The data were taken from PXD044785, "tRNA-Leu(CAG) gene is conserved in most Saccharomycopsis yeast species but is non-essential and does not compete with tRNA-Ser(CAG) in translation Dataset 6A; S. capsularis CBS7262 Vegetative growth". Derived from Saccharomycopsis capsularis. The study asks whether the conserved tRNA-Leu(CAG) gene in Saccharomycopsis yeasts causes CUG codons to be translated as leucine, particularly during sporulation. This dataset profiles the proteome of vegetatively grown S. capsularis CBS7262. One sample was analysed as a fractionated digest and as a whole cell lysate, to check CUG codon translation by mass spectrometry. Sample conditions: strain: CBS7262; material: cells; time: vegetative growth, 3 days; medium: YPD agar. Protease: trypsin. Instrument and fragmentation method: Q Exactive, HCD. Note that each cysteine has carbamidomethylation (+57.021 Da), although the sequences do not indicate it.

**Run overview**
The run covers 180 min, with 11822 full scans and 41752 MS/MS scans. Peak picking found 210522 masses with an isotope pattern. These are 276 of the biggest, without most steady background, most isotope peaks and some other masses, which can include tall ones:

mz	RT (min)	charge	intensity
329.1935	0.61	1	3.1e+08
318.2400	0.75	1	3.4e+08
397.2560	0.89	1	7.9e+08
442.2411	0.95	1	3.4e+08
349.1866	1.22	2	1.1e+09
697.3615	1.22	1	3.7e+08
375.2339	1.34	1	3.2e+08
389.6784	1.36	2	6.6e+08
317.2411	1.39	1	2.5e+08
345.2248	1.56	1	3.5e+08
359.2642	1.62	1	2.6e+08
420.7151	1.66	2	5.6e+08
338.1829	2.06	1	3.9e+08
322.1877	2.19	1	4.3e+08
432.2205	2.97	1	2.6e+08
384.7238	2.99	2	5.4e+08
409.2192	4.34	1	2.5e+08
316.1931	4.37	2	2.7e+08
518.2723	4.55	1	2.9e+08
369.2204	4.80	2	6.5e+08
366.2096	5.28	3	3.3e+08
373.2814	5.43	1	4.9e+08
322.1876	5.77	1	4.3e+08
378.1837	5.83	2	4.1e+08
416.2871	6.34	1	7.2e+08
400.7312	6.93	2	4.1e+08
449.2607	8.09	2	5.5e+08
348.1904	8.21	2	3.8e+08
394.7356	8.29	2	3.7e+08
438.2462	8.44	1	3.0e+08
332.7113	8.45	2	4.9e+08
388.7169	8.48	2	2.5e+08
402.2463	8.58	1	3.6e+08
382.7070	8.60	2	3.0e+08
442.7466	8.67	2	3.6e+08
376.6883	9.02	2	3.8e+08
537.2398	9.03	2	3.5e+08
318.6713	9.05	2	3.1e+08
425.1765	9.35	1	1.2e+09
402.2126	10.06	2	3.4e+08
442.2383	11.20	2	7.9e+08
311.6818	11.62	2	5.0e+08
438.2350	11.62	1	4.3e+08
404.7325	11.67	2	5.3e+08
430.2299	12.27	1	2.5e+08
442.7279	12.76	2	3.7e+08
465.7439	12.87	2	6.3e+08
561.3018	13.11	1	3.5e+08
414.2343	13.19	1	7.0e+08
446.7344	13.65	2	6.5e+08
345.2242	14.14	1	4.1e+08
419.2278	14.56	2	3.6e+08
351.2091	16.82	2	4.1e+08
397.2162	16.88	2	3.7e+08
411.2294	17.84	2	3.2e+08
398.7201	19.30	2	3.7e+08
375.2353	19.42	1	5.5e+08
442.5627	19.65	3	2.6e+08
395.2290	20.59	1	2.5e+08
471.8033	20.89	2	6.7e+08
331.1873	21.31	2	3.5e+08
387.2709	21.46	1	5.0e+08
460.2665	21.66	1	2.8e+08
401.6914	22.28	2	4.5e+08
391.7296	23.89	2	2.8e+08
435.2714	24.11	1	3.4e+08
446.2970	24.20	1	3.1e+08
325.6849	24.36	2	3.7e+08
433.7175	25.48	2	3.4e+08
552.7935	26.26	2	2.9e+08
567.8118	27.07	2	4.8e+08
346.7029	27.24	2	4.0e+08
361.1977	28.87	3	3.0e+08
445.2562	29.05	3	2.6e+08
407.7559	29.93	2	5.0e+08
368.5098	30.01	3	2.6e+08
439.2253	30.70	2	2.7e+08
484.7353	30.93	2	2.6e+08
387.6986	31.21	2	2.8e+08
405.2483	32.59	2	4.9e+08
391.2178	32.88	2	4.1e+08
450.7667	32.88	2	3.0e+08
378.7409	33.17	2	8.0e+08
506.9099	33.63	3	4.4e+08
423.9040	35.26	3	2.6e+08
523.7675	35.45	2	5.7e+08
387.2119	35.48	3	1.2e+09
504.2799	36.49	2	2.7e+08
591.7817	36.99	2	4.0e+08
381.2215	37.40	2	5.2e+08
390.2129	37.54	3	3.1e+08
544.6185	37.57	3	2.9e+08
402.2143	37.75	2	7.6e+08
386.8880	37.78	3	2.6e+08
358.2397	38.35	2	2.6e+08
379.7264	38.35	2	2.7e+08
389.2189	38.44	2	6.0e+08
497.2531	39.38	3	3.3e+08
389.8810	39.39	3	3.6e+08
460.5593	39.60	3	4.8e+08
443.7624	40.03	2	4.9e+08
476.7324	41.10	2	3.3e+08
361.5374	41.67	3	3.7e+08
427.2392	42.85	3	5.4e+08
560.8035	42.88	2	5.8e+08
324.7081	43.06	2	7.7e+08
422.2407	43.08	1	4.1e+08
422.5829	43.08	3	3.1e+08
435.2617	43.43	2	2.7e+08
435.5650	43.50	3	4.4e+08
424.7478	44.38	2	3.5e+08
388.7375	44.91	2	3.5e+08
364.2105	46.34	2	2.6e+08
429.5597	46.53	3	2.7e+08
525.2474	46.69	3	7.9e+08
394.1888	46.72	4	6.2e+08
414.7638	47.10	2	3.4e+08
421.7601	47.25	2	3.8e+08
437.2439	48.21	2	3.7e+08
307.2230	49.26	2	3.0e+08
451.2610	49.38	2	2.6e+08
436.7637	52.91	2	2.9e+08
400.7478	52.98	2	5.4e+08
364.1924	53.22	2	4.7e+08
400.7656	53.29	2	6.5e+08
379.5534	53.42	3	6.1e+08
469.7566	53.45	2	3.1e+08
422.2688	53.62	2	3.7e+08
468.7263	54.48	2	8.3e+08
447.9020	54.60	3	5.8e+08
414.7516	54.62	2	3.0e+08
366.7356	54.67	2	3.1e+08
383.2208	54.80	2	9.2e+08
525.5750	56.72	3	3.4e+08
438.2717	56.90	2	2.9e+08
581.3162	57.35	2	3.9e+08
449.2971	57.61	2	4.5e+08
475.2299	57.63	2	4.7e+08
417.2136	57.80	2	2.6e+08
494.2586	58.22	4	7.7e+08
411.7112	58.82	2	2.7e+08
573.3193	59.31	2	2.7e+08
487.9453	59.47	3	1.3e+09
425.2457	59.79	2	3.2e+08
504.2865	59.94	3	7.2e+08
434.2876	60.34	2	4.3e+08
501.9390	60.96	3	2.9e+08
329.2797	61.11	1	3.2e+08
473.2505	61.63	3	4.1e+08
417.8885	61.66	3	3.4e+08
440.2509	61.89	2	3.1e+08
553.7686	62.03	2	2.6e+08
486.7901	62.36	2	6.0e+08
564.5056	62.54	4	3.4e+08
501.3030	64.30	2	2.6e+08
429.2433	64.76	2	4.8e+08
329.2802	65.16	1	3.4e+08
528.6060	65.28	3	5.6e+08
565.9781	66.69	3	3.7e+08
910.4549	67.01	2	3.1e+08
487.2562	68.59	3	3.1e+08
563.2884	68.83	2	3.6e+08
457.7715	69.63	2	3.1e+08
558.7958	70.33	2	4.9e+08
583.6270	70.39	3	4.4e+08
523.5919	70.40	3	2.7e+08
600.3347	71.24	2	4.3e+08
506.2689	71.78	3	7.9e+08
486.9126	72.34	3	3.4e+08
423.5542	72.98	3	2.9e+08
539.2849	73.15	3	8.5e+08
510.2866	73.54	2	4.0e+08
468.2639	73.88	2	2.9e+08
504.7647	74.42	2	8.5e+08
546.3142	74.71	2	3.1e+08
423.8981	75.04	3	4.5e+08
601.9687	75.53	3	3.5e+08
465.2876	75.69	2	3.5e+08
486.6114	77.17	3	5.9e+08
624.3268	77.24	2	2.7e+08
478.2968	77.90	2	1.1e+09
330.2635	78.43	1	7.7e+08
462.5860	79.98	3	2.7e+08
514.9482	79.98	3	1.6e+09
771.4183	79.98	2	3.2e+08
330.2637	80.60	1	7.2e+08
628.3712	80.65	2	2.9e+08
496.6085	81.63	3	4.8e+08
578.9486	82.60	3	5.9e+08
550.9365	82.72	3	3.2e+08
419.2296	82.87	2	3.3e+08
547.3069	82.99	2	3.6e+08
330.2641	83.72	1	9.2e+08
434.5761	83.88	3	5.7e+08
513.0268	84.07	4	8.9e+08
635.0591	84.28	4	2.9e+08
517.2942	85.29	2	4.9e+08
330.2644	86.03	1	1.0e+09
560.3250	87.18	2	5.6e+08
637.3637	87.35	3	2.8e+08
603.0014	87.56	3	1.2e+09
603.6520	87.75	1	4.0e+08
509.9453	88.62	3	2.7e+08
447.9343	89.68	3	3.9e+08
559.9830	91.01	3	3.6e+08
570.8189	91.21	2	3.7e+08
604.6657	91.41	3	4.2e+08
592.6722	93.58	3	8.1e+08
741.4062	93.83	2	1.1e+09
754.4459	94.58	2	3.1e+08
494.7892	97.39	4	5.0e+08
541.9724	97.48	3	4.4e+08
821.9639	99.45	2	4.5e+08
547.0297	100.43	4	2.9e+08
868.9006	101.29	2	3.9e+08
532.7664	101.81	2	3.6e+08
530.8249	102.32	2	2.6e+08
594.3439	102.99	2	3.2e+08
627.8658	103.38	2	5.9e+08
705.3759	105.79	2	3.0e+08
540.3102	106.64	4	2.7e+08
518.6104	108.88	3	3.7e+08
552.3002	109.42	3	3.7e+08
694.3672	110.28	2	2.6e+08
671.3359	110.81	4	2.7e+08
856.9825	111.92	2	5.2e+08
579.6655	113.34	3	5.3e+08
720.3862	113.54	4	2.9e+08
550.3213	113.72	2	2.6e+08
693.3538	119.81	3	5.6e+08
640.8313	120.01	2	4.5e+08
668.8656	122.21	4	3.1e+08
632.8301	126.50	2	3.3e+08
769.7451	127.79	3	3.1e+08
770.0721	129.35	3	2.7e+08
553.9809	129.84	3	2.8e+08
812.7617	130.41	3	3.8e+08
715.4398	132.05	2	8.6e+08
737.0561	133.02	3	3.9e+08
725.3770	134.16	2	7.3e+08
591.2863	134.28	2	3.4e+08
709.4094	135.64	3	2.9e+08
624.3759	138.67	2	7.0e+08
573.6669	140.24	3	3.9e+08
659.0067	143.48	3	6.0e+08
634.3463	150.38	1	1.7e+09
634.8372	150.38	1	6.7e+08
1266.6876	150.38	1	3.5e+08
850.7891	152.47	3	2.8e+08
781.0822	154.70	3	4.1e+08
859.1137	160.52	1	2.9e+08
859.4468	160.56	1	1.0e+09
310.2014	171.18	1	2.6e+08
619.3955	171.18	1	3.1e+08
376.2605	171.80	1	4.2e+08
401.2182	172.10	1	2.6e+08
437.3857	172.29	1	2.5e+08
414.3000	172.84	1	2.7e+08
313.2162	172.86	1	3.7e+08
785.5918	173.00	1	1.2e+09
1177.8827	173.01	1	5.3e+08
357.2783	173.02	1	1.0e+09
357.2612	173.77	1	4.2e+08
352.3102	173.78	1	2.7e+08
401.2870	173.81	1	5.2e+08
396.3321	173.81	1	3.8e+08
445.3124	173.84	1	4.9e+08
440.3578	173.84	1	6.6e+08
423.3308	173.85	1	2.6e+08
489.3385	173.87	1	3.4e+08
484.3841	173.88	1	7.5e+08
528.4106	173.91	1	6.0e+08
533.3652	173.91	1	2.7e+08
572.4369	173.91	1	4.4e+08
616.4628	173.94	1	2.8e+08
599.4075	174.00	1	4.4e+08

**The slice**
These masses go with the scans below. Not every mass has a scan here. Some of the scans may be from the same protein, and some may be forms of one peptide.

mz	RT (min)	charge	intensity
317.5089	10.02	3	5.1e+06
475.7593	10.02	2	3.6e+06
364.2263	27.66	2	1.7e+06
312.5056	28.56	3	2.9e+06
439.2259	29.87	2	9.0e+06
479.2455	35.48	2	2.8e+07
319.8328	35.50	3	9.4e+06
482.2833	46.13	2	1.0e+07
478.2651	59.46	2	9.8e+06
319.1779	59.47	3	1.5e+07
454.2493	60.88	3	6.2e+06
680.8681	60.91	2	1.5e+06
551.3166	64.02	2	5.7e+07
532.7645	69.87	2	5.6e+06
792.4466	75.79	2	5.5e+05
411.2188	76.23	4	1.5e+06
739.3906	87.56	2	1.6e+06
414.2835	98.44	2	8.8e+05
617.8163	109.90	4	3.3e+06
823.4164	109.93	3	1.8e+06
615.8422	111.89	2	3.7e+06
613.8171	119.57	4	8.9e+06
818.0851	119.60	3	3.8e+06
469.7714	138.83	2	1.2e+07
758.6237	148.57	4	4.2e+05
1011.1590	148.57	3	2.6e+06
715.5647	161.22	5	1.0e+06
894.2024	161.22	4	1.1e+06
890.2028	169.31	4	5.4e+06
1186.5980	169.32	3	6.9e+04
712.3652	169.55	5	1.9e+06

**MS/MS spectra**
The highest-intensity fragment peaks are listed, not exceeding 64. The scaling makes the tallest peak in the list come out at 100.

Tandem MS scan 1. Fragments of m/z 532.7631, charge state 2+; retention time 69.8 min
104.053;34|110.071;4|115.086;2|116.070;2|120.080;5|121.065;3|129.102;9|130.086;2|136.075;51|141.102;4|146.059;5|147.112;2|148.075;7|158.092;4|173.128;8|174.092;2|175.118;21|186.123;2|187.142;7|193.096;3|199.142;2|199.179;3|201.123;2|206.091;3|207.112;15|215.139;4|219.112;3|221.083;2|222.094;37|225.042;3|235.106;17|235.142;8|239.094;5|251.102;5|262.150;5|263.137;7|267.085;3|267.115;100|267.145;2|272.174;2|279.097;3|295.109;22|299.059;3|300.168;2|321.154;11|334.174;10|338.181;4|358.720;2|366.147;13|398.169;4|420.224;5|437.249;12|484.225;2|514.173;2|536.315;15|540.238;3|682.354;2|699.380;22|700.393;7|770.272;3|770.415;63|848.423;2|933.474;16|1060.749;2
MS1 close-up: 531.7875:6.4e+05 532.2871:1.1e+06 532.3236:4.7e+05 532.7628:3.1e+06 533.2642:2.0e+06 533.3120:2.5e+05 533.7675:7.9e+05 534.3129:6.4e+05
Peptide call: MYAYVVYR
Assignment confidence: firm
Peak assignments:
mz,ion
175.118,y1
338.181,y2
437.249,y3
536.315,y4
699.380,y5
770.415,y6
933.474,y7
295.109,b2
366.147,b3
158.092,y1-NH3
321.154,y2-NH3
420.224,y3-NH3
682.354,y5-NH3
267.115,a2
199.142,int. VV
207.112,int. YA-CO
235.106,int. YA
235.142,int. YV-CO
263.137,int. YV
334.174,int. AYV
398.169,int. YAY
104.053,imm M
136.075,imm Y

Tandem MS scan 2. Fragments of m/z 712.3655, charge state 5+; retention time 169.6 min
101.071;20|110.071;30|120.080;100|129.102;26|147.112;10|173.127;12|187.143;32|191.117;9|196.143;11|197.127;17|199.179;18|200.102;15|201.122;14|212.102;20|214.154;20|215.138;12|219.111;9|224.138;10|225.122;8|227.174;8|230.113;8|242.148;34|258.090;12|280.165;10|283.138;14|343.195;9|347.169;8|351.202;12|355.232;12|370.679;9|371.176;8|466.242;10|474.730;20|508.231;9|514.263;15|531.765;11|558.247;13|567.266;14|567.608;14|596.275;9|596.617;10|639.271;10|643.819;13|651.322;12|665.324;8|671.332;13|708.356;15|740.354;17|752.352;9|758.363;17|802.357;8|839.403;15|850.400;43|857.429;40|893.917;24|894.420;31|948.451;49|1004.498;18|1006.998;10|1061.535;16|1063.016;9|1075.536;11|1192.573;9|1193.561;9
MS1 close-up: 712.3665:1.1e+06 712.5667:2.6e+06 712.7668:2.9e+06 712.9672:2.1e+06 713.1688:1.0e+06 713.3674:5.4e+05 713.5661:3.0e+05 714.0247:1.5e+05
Peptide call: KGGEGELSVFAKQITLLSPCLHMLPAEHYGFK
Assignment confidence: good
Peak assignments:
mz,ion
147.112,y1
351.202,y3
514.263,y4
651.322,y5
948.451,y8
474.730,y8^2
1061.535,y9
1192.573,y10
665.324,y11^2
850.400,y14^2
567.266,y14^3
893.917,y15^2
596.275,y15^3
1006.998,y17^2
558.247,b6
671.332,b7
758.363,b8
857.429,b9
1004.498,b10
1075.536,b11
129.102,y1-H2O
740.354,b8-H2O
370.679,b8-H2O^2
371.176,b8-NH3^2
173.127,int. LS-CO
187.143,int. IT-CO
191.117,int. FA-CO
197.127,int. IT-H2O
199.179,int. LL-CO
201.122,int. LS
214.154,int. QI-CO
215.138,int. IT
219.111,int. FA
227.174,int. LL
242.148,int. QI
258.090,int. PC
343.195,int. QIT
508.231,int. PCLH
639.271,int. PCLHM
752.352,int. PCLHML
101.071,imm Q
110.071,imm H
120.080,imm F
894.420,y15^2 isotope

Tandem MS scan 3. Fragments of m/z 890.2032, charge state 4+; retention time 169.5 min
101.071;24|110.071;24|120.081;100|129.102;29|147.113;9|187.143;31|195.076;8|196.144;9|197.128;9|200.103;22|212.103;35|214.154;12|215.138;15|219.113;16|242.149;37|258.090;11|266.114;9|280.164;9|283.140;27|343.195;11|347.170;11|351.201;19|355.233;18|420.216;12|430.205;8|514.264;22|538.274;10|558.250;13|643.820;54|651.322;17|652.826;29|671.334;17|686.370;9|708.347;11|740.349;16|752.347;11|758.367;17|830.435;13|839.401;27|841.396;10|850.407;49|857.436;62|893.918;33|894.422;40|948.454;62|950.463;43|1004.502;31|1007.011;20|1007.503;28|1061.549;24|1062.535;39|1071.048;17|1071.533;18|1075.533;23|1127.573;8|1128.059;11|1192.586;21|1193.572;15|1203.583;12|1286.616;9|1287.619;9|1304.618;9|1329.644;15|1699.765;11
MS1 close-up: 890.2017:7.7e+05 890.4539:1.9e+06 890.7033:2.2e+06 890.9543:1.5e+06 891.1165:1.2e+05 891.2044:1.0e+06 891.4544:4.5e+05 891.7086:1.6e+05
The same neutral mass as scan 2, at another charge and at about the same time. Shared peaks include scan 2's y4, y5, y8, y9, y10, y14^2, y15^2 and y17^2.
Peptide call: KGGEGELSVFAKQITLLSPCLHMLPAEHYGFK
Assignment confidence: good
Peak assignments:
mz,ion
147.113,y1
351.201,y3
514.264,y4
651.322,y5
948.454,y8
1061.549,y9
1192.586,y10
1329.644,y11
850.407,y14^2
893.918,y15^2
950.463,y16^2
1007.011,y17^2
558.250,b6
671.334,b7
758.367,b8
857.436,b9
1004.502,b10
1075.533,b11
538.274,b11^2
129.102,y1-H2O
841.396,y14-H2O^2
740.349,b8-H2O
420.216,b9-H2O^2
187.143,int. IT-CO
197.128,int. IT-H2O
214.154,int. QI-CO
215.138,int. IT
219.113,int. FA
242.149,int. QI
258.090,int. PC
343.195,int. QIT
101.071,imm Q
110.071,imm H
120.081,imm F
894.422,y15^2 isotope

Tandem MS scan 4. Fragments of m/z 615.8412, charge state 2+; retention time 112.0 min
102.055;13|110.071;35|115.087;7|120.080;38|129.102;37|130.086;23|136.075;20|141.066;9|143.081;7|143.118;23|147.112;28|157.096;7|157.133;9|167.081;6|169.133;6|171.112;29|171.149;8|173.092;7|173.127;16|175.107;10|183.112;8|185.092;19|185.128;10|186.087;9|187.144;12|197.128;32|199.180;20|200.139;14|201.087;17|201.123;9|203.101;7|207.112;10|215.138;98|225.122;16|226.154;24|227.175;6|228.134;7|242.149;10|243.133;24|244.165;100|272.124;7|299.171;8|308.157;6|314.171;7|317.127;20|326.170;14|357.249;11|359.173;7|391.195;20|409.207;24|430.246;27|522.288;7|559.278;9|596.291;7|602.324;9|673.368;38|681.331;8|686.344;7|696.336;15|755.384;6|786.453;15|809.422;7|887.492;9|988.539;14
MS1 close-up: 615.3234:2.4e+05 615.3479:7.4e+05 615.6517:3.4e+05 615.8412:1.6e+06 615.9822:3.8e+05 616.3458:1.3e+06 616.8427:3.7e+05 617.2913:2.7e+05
Peptide call: ELTTLANMLPK
Assignment confidence: firm
Peak assignments:
mz,ion
147.112,y1
244.165,y2
357.249,y3
673.368,y6
786.453,y7
887.492,y8
988.539,y9
243.133,b2
129.102,y1-H2O
130.086,y1-NH3
226.154,y2-H2O
225.122,b2-H2O
326.170,b3-H2O
102.055,a1
215.138,a2
299.171,int. LAN
317.127,int. ANM
359.173,int. NML

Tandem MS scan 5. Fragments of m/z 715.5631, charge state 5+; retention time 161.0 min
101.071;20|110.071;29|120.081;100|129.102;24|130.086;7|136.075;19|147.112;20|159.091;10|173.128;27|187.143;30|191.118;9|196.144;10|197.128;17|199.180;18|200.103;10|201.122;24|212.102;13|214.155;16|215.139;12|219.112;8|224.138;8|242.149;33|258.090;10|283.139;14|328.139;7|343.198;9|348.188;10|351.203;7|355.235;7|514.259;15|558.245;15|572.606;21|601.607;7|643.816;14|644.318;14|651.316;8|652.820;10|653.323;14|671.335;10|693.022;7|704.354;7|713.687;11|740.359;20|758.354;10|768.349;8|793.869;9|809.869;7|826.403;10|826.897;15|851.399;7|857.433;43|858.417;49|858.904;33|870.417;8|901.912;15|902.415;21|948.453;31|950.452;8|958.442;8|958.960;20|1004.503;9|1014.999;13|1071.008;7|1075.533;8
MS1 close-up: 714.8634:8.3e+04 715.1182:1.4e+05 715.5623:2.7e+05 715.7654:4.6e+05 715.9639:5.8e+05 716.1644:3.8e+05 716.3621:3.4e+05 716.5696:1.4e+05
Compared with scan 2, the neutral mass is about 15.99 Da heavier. Recurring here: scan 2's b9, b10, b11, y1, y3, y4, y5 and y8. Shifted by that mass, divided by the ion's charge: scan 2's y14^3 to 572.606, y15^2 to 901.912, y15^3 to 601.607, y17^2 to 1014.999.
Peptide call: KGGEGELSVFAKQITLLSPCLHM[Oxidation]LPAEHYGFK
Assignment confidence: good
Peak assignments:
mz,ion
147.112,y1
351.203,y3
514.259,y4
651.316,y5
851.399,y7
948.453,y8
809.869,y13^2
858.417,y14^2
572.606,y14^3
901.912,y15^2
601.607,y15^3
958.442,y16^2
1014.999,y17^2
558.245,b6
671.335,b7
758.354,b8
857.433,b9
1004.503,b10
1075.533,b11
129.102,y1-H2O
130.086,y1-NH3
826.403,y14-CH4SO^2
653.323,b7-H2O
740.359,b8-H2O
173.128,int. LS-CO
187.143,int. IT-CO
191.118,int. FA-CO
197.128,int. IT-H2O
201.122,int. LS
214.155,int. QI-CO
215.139,int. IT
219.112,int. FA
242.149,int. QI
258.090,int. PC
343.198,int. QIT
768.349,int. PCLHM[Oxidation]L
101.071,imm Q
110.071,imm H
120.081,imm F
136.075,imm Y
902.415,y15^2 isotope

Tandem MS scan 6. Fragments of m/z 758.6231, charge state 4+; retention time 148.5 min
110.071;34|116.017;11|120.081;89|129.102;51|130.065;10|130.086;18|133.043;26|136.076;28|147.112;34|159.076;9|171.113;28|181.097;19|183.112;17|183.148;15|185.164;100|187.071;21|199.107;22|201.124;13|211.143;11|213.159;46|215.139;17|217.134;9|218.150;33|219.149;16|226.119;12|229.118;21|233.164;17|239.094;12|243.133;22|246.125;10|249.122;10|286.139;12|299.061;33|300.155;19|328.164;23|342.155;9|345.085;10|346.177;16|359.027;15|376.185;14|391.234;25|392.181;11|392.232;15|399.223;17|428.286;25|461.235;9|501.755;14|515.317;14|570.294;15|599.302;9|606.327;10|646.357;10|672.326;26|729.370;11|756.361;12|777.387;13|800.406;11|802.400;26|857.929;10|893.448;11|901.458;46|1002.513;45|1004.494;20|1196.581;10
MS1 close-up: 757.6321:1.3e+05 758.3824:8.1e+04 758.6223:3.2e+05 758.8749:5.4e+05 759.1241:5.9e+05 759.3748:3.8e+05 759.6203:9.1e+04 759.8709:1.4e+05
Peptide call: LVGELEDSCINPTFIFGHPQMMSPLAK
Assignment confidence: firm
Peak assignments:
mz,ion
147.112,y1
218.150,y2
428.286,y4
515.317,y5
646.357,y6
777.387,y7
1002.513,y9
501.755,y9^2
570.294,y10^2
1196.581,y11
672.326,y12^2
802.400,y14^2
901.458,y16^2
213.159,b2
399.223,b4
129.102,y1-H2O
130.086,y1-NH3
201.124,y2-NH3
185.164,a2
159.076,int. GE-CO
171.113,int. PT-CO
181.097,int. PT-H2O
183.148,int. PL-CO
187.071,int. GE
199.107,int. PT
211.143,int. PL
215.139,int. EL-CO
226.119,int. PQ
243.133,int. EL
249.122,int. TF
286.139,int. VGE
300.155,int. GEL
328.164,int. PTF-H2O
342.155,int. FGH
346.177,int. PTF
606.327,int. PTFIF
110.071,imm H
120.081,imm F
133.043,imm C(cam)

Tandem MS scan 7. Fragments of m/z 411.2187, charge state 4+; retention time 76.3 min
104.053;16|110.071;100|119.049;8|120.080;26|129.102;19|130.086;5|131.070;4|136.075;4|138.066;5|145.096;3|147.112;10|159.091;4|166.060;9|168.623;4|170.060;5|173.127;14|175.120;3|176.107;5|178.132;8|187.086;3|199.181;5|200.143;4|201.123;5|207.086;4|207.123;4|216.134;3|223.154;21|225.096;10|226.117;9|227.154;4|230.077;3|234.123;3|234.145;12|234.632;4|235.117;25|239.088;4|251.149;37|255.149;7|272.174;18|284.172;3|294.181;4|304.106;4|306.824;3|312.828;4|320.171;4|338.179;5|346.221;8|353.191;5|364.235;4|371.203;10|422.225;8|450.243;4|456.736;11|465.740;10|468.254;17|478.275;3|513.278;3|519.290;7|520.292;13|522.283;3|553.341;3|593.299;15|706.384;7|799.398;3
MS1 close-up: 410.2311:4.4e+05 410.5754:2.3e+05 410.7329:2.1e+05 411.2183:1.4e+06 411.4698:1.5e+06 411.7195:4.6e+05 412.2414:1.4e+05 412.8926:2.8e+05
Peptide call: HLINDLHALM[Oxidation]PHSK
Assignment confidence: firm
Peak assignments:
mz,ion
147.112,y1
234.145,y2
371.203,y3
468.254,y4
234.632,y4^2
799.398,y7
312.828,y8^3
251.149,b2
364.235,b3
478.275,b4
593.299,b5
706.384,b6
422.225,b7^2
129.102,y1-H2O
130.086,y1-NH3
216.134,y2-H2O
353.191,y3-H2O
450.243,y4-H2O
226.117,y4-NH3^2
346.221,b3-H2O
223.154,a2
207.086,int. HS-H2O
207.123,int. PH-CO
225.096,int. HS
230.077,int. ND
235.117,int. PH
104.053,imm M
110.071,imm H

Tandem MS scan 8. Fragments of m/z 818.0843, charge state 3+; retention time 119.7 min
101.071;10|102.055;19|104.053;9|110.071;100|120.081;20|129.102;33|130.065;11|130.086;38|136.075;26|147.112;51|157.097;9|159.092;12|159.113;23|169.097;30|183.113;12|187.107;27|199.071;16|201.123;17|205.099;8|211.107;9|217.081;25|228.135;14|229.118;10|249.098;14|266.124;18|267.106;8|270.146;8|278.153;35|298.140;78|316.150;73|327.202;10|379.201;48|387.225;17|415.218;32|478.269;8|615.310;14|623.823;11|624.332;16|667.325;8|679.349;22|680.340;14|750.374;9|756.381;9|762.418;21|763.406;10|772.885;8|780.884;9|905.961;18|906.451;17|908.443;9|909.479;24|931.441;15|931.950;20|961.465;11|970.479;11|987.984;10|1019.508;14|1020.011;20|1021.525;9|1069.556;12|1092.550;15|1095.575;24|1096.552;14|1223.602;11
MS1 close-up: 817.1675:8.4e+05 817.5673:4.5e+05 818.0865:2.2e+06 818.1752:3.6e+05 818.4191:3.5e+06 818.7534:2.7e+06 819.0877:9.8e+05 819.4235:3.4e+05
Peptide call: VSEVVQHELAHQWFGNLVTMK
Assignment confidence: firm
Peak assignments:
mz,ion
147.112,y1
278.153,y2
379.201,y3
478.269,y4
762.418,y7
909.479,y8
1095.575,y9
1223.602,y10
905.961,y15^2
1019.508,y17^2
187.107,b2
316.150,b3
415.218,b4
908.443,b8
1021.525,b9
1092.550,b10
615.310,b11^2
679.349,b12^2
931.441,b16^2
987.984,b17^2
129.102,y1-H2O
130.086,y1-NH3
961.465,y16-NH3^2
169.097,b2-H2O
298.140,b3-H2O
624.332,b6-H2O
159.113,a2
387.225,a4
183.113,int. VT-H2O
199.071,int. SE-H2O
201.123,int. VT
211.107,int. EV-H2O
217.081,int. SE
228.135,int. VQ
229.118,int. EV
249.098,int. HE-H2O
266.124,int. QH
267.106,int. HE
327.202,int. VVQ
101.071,imm Q
102.055,imm E
104.053,imm M
110.071,imm H
120.081,imm F
159.092,imm W
931.950,b16^2 isotope
1020.011,y17^2 isotope

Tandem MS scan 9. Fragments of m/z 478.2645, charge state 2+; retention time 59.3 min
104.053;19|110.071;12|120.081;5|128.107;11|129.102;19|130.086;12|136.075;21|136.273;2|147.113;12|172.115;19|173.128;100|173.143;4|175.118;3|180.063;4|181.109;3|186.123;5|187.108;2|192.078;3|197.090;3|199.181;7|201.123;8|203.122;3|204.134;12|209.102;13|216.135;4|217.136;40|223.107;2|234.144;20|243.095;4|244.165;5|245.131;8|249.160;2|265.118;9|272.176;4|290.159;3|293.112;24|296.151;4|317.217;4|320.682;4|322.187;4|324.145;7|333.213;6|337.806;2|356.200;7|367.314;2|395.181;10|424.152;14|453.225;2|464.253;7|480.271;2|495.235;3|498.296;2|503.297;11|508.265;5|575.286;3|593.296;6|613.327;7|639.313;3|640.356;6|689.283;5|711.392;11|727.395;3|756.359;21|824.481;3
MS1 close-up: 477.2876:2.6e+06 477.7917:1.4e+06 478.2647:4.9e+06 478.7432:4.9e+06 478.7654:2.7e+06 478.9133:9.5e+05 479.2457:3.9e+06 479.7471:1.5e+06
Peptide call: MIAHWLGK
Assignment confidence: firm
Peak assignments:
mz,ion
147.113,y1
204.134,y2
317.217,y3
503.297,y4
640.356,y5
320.682,y5^2
711.392,y6
356.200,y6^2
824.481,y7
245.131,b2
453.225,b4
129.102,y1-H2O
130.086,y1-NH3
186.123,y2-H2O
187.108,y2-NH3
217.136,a2
322.187,int. IAH
395.181,int. AHW
508.265,int. IAHW
104.053,imm M
110.071,imm H

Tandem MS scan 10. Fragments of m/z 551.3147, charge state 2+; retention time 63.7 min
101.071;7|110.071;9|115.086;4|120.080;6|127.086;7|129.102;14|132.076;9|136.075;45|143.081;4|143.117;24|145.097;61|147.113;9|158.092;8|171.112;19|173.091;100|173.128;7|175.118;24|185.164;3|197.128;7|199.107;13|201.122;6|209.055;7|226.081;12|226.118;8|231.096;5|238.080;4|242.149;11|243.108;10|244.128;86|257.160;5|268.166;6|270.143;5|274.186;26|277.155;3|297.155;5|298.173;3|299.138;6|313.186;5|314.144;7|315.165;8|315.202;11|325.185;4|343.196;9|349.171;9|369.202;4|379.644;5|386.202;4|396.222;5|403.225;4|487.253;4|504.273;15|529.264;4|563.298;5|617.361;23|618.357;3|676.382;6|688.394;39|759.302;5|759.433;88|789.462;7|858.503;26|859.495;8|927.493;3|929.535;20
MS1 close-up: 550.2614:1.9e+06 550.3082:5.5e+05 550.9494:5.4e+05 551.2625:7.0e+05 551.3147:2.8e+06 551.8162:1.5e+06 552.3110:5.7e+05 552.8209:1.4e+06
Peptide call: TAAVAALTEVR
Assignment confidence: firm
Peak assignments:
mz,ion
175.118,y1
274.186,y2
403.225,y3
504.273,y4
617.361,y5
688.394,y6
759.433,y7
858.503,y8
929.535,y9
173.091,b2
244.128,b3
343.196,b4
158.092,y1-NH3
257.160,y2-NH3
386.202,y3-NH3
487.253,y4-NH3
226.118,b3-H2O
325.185,b4-H2O
396.222,b5-H2O
145.097,a2
315.202,a4
115.086,int. AA-CO
143.081,int. AA
143.117,int. AV-CO
171.112,int. AV
231.096,int. TE
242.149,int. AAV
313.186,int. AAVA

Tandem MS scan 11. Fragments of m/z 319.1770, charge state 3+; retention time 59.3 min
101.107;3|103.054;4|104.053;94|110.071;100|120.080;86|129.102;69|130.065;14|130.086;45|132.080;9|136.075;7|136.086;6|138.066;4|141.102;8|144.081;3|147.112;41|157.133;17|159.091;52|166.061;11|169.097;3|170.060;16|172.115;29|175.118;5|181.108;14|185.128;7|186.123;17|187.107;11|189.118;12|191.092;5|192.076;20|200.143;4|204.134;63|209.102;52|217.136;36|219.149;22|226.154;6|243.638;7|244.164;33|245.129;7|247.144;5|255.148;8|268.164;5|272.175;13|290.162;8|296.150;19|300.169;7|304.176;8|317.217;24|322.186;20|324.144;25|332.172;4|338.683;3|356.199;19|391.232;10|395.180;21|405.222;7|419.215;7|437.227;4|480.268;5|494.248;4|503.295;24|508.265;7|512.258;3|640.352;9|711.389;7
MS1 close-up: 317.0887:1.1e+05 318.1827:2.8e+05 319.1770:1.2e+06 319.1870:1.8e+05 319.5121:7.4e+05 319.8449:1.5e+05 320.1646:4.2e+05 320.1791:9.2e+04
The same neutral mass as scan 9, at another charge and at about the same time. Shared peaks include scan 9's b2, y1, y2, y3, y4, y5, y6 and y6^2.
Peptide call: MIAHWLGK
Assignment confidence: firm
Peak assignments:
mz,ion
147.112,y1
204.134,y2
317.217,y3
503.295,y4
640.352,y5
711.389,y6
356.199,y6^2
245.129,b2
129.102,y1-H2O
130.086,y1-NH3
186.123,y2-H2O
187.107,y2-NH3
243.638,y4-NH3^2
217.136,a2
157.133,int. IA-CO
181.108,int. AH-CO
185.128,int. IA
209.102,int. AH
272.175,int. WL-CO
296.150,int. HW-CO
300.169,int. WL
322.186,int. IAH
324.144,int. HW
395.180,int. AHW
437.227,int. HWL
494.248,int. HWLG
508.265,int. IAHW
101.107,imm K
104.053,imm M
110.071,imm H
159.091,imm W

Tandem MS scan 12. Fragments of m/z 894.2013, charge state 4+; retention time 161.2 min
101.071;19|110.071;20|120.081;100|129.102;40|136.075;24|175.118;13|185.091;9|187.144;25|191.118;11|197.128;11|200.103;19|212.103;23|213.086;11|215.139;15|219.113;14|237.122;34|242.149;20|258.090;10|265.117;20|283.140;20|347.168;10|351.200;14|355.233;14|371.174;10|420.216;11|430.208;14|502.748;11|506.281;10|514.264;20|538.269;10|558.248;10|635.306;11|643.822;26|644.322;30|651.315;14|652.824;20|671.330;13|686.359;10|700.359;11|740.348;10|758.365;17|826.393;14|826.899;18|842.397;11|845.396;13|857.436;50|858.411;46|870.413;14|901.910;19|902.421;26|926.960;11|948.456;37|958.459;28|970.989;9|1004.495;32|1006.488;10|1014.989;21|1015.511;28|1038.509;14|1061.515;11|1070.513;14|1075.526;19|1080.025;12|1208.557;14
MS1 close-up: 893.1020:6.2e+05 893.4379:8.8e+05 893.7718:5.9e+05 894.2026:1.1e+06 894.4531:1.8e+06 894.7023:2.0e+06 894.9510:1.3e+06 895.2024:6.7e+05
The same neutral mass as scan 5, at another charge and at about the same time. The peaks in common include that scan's y3, y4, y5, y8, y14^2, y15^2, y16^2 and y17^2.
Peptide call: KGGEGELSVFAKQITLLSPCLHM[Oxidation]LPAEHYGFK
Assignment confidence: good
Peak assignments:
mz,ion
351.200,y3
514.264,y4
651.315,y5
948.456,y8
1061.515,y9
1208.557,y10
858.411,y14^2
901.910,y15^2
958.459,y16^2
1014.989,y17^2
558.248,b6
671.330,b7
758.365,b8
857.436,b9
1004.495,b10
502.748,b10^2
1075.526,b11
538.269,b11^2
129.102,y1-H2O
826.393,y14-CH4SO^2
1006.488,y17-NH3^2
740.348,b8-H2O
371.174,b8-NH3^2
420.216,b9-H2O^2
185.091,int. SP
187.144,int. IT-CO
191.118,int. FA-CO
197.128,int. IT-H2O
215.139,int. IT
219.113,int. FA
242.149,int. QI
258.090,int. PC
101.071,imm Q
110.071,imm H
120.081,imm F
136.075,imm Y
826.899,y14-CH4SO^2 isotope

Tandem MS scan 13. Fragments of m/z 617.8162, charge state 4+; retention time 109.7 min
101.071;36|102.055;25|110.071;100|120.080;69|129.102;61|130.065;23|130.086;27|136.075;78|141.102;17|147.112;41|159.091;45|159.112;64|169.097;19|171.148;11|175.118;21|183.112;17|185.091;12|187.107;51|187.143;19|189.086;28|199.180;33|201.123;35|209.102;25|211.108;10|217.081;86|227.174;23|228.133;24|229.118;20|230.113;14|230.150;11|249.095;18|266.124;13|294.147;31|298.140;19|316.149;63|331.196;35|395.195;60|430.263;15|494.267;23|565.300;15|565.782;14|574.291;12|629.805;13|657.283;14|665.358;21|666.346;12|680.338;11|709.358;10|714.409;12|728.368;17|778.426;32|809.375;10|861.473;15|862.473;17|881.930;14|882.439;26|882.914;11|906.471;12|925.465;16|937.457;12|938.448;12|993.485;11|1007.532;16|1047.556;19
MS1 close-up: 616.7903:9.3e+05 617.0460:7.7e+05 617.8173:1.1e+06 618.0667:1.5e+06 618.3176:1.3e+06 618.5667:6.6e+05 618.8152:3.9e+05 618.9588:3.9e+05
Relative to scan 8, this peptide measures about 16.00 Da heavier. The peaks in common include that scan's b2, b3 and y1. Moved by the same mass: scan 8's y3 to 395.195, y4 to 494.267.
Peptide call: VSEVVQHELAHQWFGNLVTM[Oxidation]K
Assignment confidence: good
Peak assignments:
mz,ion
147.112,y1
294.147,y2
395.195,y3
494.267,y4
187.107,b2
316.149,b3
129.102,y1-H2O
130.086,y1-NH3
230.150,y2-CH4SO
331.196,y3-CH4SO
430.263,y4-CH4SO
714.409,y7-CH4SO
1047.556,y9-CH4SO
169.097,b2-H2O
298.140,b3-H2O
159.112,a2
101.071,imm Q
102.055,imm E
110.071,imm H
120.080,imm F
159.091,imm W

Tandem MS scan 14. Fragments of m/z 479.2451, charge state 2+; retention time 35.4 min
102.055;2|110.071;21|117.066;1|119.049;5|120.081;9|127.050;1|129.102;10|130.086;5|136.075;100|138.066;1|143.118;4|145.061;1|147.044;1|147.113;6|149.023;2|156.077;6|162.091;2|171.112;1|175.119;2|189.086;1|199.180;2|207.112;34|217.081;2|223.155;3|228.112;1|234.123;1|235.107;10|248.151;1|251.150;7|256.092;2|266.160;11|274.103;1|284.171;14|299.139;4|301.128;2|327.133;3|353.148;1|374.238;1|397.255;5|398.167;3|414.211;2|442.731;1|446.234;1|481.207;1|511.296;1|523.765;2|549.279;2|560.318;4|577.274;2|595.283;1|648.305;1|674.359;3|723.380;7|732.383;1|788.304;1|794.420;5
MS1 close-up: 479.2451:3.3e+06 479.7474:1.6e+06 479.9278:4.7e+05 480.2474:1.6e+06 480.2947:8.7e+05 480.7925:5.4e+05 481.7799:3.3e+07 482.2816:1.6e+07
Peptide call: YAYYLHK
Assignment confidence: firm
Peak assignments:
mz,ion
147.113,y1
284.171,y2
397.255,y3
560.318,y4
723.380,y5
794.420,y6
235.107,b2
398.167,b3
129.102,y1-H2O
130.086,y1-NH3
266.160,y2-H2O
207.112,a2
223.155,int. LH-CO
251.150,int. LH
299.139,int. YY-CO
327.133,int. YY
414.211,int. YLH
577.274,int. YYLH
110.071,imm H
136.075,imm Y

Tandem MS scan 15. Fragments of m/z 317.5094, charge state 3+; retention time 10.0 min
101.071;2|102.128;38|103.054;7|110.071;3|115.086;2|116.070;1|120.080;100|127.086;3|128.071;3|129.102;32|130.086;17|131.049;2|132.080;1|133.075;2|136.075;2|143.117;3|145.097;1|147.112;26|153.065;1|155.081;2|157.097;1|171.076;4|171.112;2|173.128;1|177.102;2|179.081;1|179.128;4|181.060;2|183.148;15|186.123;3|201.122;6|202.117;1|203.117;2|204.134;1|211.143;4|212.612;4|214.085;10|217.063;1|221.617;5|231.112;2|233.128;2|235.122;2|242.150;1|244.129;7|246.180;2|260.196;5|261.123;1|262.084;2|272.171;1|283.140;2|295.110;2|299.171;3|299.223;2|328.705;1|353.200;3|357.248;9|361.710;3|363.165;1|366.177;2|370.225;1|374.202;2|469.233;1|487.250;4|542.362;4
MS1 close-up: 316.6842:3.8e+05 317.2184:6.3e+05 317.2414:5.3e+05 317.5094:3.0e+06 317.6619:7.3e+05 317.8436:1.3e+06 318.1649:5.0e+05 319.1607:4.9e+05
Peptide call: FM[Oxidation]NGKPIK
Assignment confidence: good
Peak assignments:
mz,ion
147.112,y1
260.196,y2
357.248,y3
179.128,y3^2
542.362,y5
328.705,y6^2
295.110,b2
129.102,y1-H2O
130.086,y1-NH3
231.112,b2-CH4SO
183.148,int. PI-CO
186.123,int. GK
211.143,int. PI
262.084,int. M[Oxidation]N
120.080,imm F

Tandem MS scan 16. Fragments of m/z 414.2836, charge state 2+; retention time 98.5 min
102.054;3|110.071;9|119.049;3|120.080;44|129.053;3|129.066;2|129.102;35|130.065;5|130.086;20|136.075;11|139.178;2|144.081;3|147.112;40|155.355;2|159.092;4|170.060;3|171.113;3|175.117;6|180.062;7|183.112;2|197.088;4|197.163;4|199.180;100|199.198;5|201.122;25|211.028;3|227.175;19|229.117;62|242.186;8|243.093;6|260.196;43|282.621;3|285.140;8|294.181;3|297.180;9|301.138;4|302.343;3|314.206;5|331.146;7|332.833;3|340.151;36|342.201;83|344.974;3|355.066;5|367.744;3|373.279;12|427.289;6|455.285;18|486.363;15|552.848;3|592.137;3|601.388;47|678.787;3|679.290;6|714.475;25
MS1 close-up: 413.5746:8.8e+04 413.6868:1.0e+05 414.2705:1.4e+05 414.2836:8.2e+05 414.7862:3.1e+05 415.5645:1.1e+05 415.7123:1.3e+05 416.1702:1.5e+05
Peptide call: LIDIIIK
Assignment confidence: speculative
Lower-ranked matches: ILDIIIK [speculative]; LIDLLIK [speculative]
I/L variants: identical fragment masses.
Peak assignments (top candidate):
mz,ion
147.112,y1
260.196,y2
373.279,y3
486.363,y4
601.388,y5
714.475,y6
227.175,b2
342.201,b3
455.285,b4
129.102,y1-H2O
130.086,y1-NH3
242.186,y2-H2O
199.180,a2
314.206,a3
427.289,a4
201.122,int. ID-CO
229.117,int. ID

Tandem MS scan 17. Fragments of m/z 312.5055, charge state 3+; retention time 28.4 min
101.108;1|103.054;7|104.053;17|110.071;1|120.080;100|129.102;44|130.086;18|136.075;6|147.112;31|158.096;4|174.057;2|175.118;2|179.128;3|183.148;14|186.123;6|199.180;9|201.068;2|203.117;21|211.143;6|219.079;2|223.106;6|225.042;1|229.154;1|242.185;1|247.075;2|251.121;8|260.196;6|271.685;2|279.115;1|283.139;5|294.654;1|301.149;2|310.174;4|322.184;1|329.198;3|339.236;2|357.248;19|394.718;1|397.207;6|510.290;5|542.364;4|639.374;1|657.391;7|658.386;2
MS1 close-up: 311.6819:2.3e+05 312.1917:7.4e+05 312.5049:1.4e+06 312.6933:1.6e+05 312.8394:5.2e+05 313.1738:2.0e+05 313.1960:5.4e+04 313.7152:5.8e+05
Against scan 15, the neutral mass is about 15.01 Da lighter. The peaks in common include scan 15's y1, y2, y3, y3^2 and y5.
Peptide call: FMN[Deamidated]GKPIK
Assignment confidence: firm
Peak assignments:
mz,ion
147.112,y1
260.196,y2
357.248,y3
179.128,y3^2
542.364,y5
271.685,y5^2
657.391,y6
329.198,y6^2
394.718,y7^2
279.115,b2
129.102,y1-H2O
130.086,y1-NH3
242.185,y2-H2O
339.236,y3-H2O
251.121,a2
183.148,int. PI-CO
186.123,int. GK
211.143,int. PI
219.079,int. MN[Deamidated]-CO
247.075,int. MN[Deamidated]
301.149,int. N[Deamidated]GK
101.108,imm K
104.053,imm M
120.080,imm F

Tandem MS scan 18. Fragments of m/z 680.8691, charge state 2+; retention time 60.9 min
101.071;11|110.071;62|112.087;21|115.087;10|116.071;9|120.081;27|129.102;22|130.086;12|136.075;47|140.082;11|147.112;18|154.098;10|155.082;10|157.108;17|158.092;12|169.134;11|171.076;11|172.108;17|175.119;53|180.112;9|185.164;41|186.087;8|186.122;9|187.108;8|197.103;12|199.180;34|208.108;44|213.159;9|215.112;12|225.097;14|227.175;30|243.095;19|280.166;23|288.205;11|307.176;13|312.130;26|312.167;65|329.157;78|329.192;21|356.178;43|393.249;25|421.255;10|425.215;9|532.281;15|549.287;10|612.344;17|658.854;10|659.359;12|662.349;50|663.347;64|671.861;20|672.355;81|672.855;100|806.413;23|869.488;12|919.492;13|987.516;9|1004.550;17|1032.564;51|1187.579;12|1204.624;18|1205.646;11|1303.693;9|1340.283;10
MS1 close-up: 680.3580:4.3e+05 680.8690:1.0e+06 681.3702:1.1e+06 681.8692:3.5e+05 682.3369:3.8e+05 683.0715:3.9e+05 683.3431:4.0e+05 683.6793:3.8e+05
Peptide call: RGDIIGVTGYPGR
Assignment confidence: firm
Peak assignments:
mz,ion
175.119,y1
329.192,y3
549.287,y5
806.413,y8
919.492,y9
1204.624,y12
329.157,b3
612.344,b6
869.488,b9
1032.564,b10
157.108,y1-H2O
158.092,y1-NH3
215.112,y2-NH3
312.167,y3-NH3
197.103,b2-NH3
312.130,b3-NH3
425.215,b4-NH3
1004.550,a10
671.861,precursor-H2O^2
672.355,precursor-NH3^2
112.087,imm R-NH3
136.075,imm Y
672.855,precursor-NH3^2 isotope

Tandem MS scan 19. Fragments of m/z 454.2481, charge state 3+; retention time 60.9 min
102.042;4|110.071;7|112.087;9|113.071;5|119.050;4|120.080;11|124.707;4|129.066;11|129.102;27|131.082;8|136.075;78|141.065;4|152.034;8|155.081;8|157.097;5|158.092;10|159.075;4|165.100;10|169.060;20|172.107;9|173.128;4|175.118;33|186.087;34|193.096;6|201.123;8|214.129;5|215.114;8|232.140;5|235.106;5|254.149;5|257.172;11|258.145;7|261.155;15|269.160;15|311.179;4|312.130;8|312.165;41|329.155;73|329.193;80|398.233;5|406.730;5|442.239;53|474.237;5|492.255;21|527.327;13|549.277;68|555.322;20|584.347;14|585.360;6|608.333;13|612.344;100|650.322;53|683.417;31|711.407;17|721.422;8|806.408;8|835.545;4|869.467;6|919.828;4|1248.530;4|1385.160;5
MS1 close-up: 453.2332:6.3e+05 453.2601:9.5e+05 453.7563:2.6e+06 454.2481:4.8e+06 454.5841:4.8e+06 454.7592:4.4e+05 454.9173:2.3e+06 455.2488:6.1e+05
The same neutral mass as scan 18, at another charge and at about the same time. Shared peaks include scan 18's b3, b6, y1, y3, y5 and y8.
Peptide call: RGDIIGVTGYPGR
Assignment confidence: firm
Peak assignments:
mz,ion
175.118,y1
232.140,y2
329.193,y3
165.100,y3^2
492.255,y4
549.277,y5
650.322,y6
806.408,y8
214.129,b2
329.155,b3
442.239,b4
555.322,b5
612.344,b6
711.407,b7
406.730,b8^2
158.092,y1-NH3
215.114,y2-NH3
311.179,y3-H2O
312.165,y3-NH3
312.130,b3-NH3
269.160,b5-H2O^2
527.327,a5
584.347,a6
683.417,a7
129.102,int. GV-CO
131.082,int. TG-CO
141.065,int. TG-H2O
155.081,int. PG
157.097,int. GV
159.075,int. TG
173.128,int. VT-CO
201.123,int. VT
258.145,int. GVT
112.087,imm R-NH3
136.075,imm Y

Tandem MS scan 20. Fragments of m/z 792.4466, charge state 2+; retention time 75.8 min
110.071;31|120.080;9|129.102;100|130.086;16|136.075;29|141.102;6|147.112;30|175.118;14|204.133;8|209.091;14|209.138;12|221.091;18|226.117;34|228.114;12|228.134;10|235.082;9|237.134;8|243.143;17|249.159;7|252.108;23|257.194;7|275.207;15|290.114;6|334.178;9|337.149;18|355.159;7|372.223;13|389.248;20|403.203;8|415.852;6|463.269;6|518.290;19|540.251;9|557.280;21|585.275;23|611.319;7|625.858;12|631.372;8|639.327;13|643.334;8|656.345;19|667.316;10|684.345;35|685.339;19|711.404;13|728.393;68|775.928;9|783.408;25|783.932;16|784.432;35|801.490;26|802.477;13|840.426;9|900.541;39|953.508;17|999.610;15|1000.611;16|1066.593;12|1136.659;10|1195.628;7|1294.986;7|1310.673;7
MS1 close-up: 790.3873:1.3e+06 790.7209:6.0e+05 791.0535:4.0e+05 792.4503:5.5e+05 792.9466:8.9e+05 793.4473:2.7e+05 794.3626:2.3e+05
Peptide call: YGLNHVVGLIENKK
Assignment confidence: firm
Peak assignments:
mz,ion
147.112,y1
275.207,y2
389.248,y3
518.290,y4
631.372,y5
801.490,y7
900.541,y8
999.610,y9
1136.659,y10
625.858,y11^2
221.091,b2
334.178,b3
585.275,b5
684.345,b6
783.408,b7
840.426,b8
953.508,b9
1066.593,b10
1195.628,b11
129.102,y1-H2O
130.086,y1-NH3
257.194,y2-H2O
372.223,y3-NH3
667.316,b6-NH3
557.280,a5
656.345,a6
783.932,precursor-NH3^2
209.138,int. HV-CO
228.134,int. LN
237.134,int. HV
243.143,int. NK
252.108,int. NH
110.071,imm H
136.075,imm Y
1000.611,y9 isotope

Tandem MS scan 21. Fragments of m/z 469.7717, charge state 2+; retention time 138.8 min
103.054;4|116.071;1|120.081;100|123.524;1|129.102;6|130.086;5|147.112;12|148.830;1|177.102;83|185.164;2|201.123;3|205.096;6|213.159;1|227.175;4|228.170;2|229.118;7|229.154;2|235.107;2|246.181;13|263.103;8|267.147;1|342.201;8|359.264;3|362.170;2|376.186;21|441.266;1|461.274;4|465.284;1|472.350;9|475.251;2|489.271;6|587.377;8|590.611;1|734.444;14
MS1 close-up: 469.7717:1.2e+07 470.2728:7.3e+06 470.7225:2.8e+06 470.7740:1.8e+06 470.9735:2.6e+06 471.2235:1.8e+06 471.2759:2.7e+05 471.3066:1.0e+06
Peptide call: GFFDLLVK
Assignment confidence: firm
Peak assignments:
mz,ion
147.112,y1
246.181,y2
359.264,y3
472.350,y4
587.377,y5
734.444,y6
441.266,y7^2
205.096,b2
129.102,y1-H2O
130.086,y1-NH3
228.170,y2-H2O
229.154,y2-NH3
177.102,a2
185.164,int. LV-CO
201.123,int. DL-CO
213.159,int. LV
227.175,int. LL
229.118,int. DL
235.107,int. FD-CO
263.103,int. FD
342.201,int. DLL
376.186,int. FDL
489.271,int. FDLL
120.081,imm F

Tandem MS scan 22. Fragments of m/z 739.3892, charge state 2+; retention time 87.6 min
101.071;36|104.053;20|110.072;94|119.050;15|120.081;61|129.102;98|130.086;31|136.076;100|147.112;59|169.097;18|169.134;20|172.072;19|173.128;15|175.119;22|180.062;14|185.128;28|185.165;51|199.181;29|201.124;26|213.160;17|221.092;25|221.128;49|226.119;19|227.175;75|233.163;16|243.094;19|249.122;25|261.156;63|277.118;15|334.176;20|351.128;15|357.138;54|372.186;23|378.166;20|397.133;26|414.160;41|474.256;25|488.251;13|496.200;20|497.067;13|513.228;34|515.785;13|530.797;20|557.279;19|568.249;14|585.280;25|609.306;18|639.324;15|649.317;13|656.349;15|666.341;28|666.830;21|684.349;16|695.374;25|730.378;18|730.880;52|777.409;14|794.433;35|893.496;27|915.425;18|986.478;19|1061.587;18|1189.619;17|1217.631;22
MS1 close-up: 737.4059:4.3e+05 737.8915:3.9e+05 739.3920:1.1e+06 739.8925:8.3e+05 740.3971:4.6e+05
Compared with scan 20, this peptide measures about 106.11 Da lighter. Shared peaks include scan 20's b2, b3, b5, b6 and y1. Moved by the same mass: that scan's y7 to 695.374 (y6 here), y8 to 794.433 (y7 here), y9 to 893.496 (y8 here).
Peptide call: YGLNHVVGLIENK with a sodium ion in place of a proton (+21.982 Da) (unlocalised)
Assignment confidence: good
Peak assignments:
mz,ion
147.112,y1
261.156,y2
695.374,y6
794.433,y7
893.496,y8
515.785,y9^2
221.092,b2
334.176,b3
585.280,b5
684.349,b6
1217.631,b11
666.341,b12^2
129.102,y1-H2O
130.086,y1-NH3
777.409,y7-NH3
568.249,b5-NH3
656.349,a6
730.378,precursor-H2O^2
730.880,precursor-NH3^2
110.072,imm H
136.076,imm Y

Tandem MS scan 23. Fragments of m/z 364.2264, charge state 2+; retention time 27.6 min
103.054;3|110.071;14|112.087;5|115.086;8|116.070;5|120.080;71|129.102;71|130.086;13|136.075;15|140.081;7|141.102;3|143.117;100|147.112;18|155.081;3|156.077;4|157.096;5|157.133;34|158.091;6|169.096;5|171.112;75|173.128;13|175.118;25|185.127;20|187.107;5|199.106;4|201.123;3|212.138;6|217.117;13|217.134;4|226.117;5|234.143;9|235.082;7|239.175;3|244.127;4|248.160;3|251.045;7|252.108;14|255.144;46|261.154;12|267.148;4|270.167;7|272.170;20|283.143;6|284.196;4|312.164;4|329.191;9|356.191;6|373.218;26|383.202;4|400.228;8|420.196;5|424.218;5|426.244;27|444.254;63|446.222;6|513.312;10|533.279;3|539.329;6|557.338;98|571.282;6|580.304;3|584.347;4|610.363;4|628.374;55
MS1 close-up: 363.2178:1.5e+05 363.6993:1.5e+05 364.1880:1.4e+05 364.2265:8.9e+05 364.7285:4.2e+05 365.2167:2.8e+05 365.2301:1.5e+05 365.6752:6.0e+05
Peptide call: VALATPR
Assignment confidence: firm
Peak assignments:
mz,ion
175.118,y1
272.170,y2
373.218,y3
444.254,y4
557.338,y5
628.374,y6
171.112,b2
284.196,b3
158.091,y1-NH3
255.144,y2-NH3
356.191,y3-NH3
426.244,y4-H2O
539.329,y5-H2O
270.167,y5-H2O^2
610.363,y6-H2O
143.117,a2
157.133,int. AL-CO
185.127,int. AL
199.106,int. TP
112.087,imm R-NH3

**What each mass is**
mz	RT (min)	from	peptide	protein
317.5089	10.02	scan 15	FM[Oxidation]NGKPIK	Plasma membrane ATPase (A0AAV5QTI6)
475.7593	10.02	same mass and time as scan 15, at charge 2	FM[Oxidation]NGKPIK	Plasma membrane ATPase (A0AAV5QTI6)
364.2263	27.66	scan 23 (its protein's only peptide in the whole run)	VALATPR	Ngr1 protein (A0AAV5QDF3) (rests on one peptide)
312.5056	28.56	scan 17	FMN[Deamidated]GKPIK	Plasma membrane ATPase (A0AAV5QTI6)
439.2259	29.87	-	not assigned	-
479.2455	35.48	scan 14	YAYYLHK	Dipeptidyl peptidase 3 (A0AAV5QEH5)
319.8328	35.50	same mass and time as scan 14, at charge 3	YAYYLHK	Dipeptidyl peptidase 3 (A0AAV5QEH5)
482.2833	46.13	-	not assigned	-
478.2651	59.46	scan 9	MIAHWLGK	Aminopeptidase (A0AAV5QRS4)
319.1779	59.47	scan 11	MIAHWLGK	Aminopeptidase (A0AAV5QRS4)
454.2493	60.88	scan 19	RGDIIGVTGYPGR	Lysine--tRNA ligase (A0AAV5QQV0)
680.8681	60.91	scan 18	RGDIIGVTGYPGR	Lysine--tRNA ligase (A0AAV5QQV0)
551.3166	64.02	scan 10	TAAVAALTEVR	60S ribosomal protein L8 (A0AAV5QJU0)
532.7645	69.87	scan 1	MYAYVVYR	Plasma membrane ATPase (A0AAV5QTI6)
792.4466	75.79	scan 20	YGLNHVVGLIENKK	60S ribosomal protein L8 (A0AAV5QJU0)
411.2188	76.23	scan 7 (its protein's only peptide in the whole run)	HLINDLHALM[Oxidation]PHSK	Ribosome biogenesis protein (A0AAV5QKU2) (rests on one peptide)
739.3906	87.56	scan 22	YGLNHVVGLIENK, carrying a sodium ion in place of a proton (+21.982 Da) at an undetermined site	60S ribosomal protein L8 (A0AAV5QJU0)
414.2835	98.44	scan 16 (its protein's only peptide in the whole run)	LIDIIIK (I or L uncertain)	Dynein heavy chain, cytoplasmic (A0AAV5QV13) (rests on one peptide)
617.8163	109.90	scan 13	VSEVVQHELAHQWFGNLVTM[Oxidation]K	Aminopeptidase (A0AAV5QRS4)
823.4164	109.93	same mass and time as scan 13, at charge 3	VSEVVQHELAHQWFGNLVTM[Oxidation]K	Aminopeptidase (A0AAV5QRS4)
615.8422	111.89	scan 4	ELTTLANMLPK	Aminopeptidase (A0AAV5QRS4)
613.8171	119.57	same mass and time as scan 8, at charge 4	VSEVVQHELAHQWFGNLVTMK	Aminopeptidase (A0AAV5QRS4)
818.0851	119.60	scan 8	VSEVVQHELAHQWFGNLVTMK	Aminopeptidase (A0AAV5QRS4)
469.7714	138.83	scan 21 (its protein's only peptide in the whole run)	GFFDLLVK	FAD-binding FR-type domain-containing protein (A0AAV5QQ27) (rests on one peptide)
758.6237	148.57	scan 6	LVGELEDSCINPTFIFGHPQMMSPLAK	Lysine--tRNA ligase (A0AAV5QQV0)
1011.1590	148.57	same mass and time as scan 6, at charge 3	LVGELEDSCINPTFIFGHPQMMSPLAK	Lysine--tRNA ligase (A0AAV5QQV0)
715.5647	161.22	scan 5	KGGEGELSVFAKQITLLSPCLHM[Oxidation]LPAEHYGFK	Lysine--tRNA ligase (A0AAV5QQV0)
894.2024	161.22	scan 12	KGGEGELSVFAKQITLLSPCLHM[Oxidation]LPAEHYGFK	Lysine--tRNA ligase (A0AAV5QQV0)
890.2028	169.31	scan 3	KGGEGELSVFAKQITLLSPCLHMLPAEHYGFK	Lysine--tRNA ligase (A0AAV5QQV0)
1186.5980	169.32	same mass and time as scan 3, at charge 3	KGGEGELSVFAKQITLLSPCLHMLPAEHYGFK	Lysine--tRNA ligase (A0AAV5QQV0)
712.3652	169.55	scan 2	KGGEGELSVFAKQITLLSPCLHMLPAEHYGFK	Lysine--tRNA ligase (A0AAV5QQV0)

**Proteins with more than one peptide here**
- Scans 1, 15 and 17: 2 peptides of Plasma membrane ATPase (DASC09_048750, A0AAV5QTI6, Saccharomycopsis crataegensis). These scans cover residues 670-677 and 867-874 of its 900 residues.
- Scans 2, 3, 5, 6, 12, 18 and 19: 3 peptides of Lysine--tRNA ligase (DASC09_045030, A0AAV5QQV0, Saccharomycopsis crataegensis). These scans cover residues 171-183, 188-219 and 445-471 of its 581 residues.
- Scans 4, 8, 9, 11 and 13: 3 peptides of Aminopeptidase (DASC09_049120, A0AAV5QRS4, Saccharomycopsis crataegensis). These scans cover residues 280-290, 414-434 and 515-522 of its 982 residues.
- Scans 10, 20 and 22: 3 peptides of 60S ribosomal protein L8 (DASC09_023730, A0AAV5QJU0, Saccharomycopsis crataegensis). These scans cover residues 135-148 and 195-205 of its 260 residues.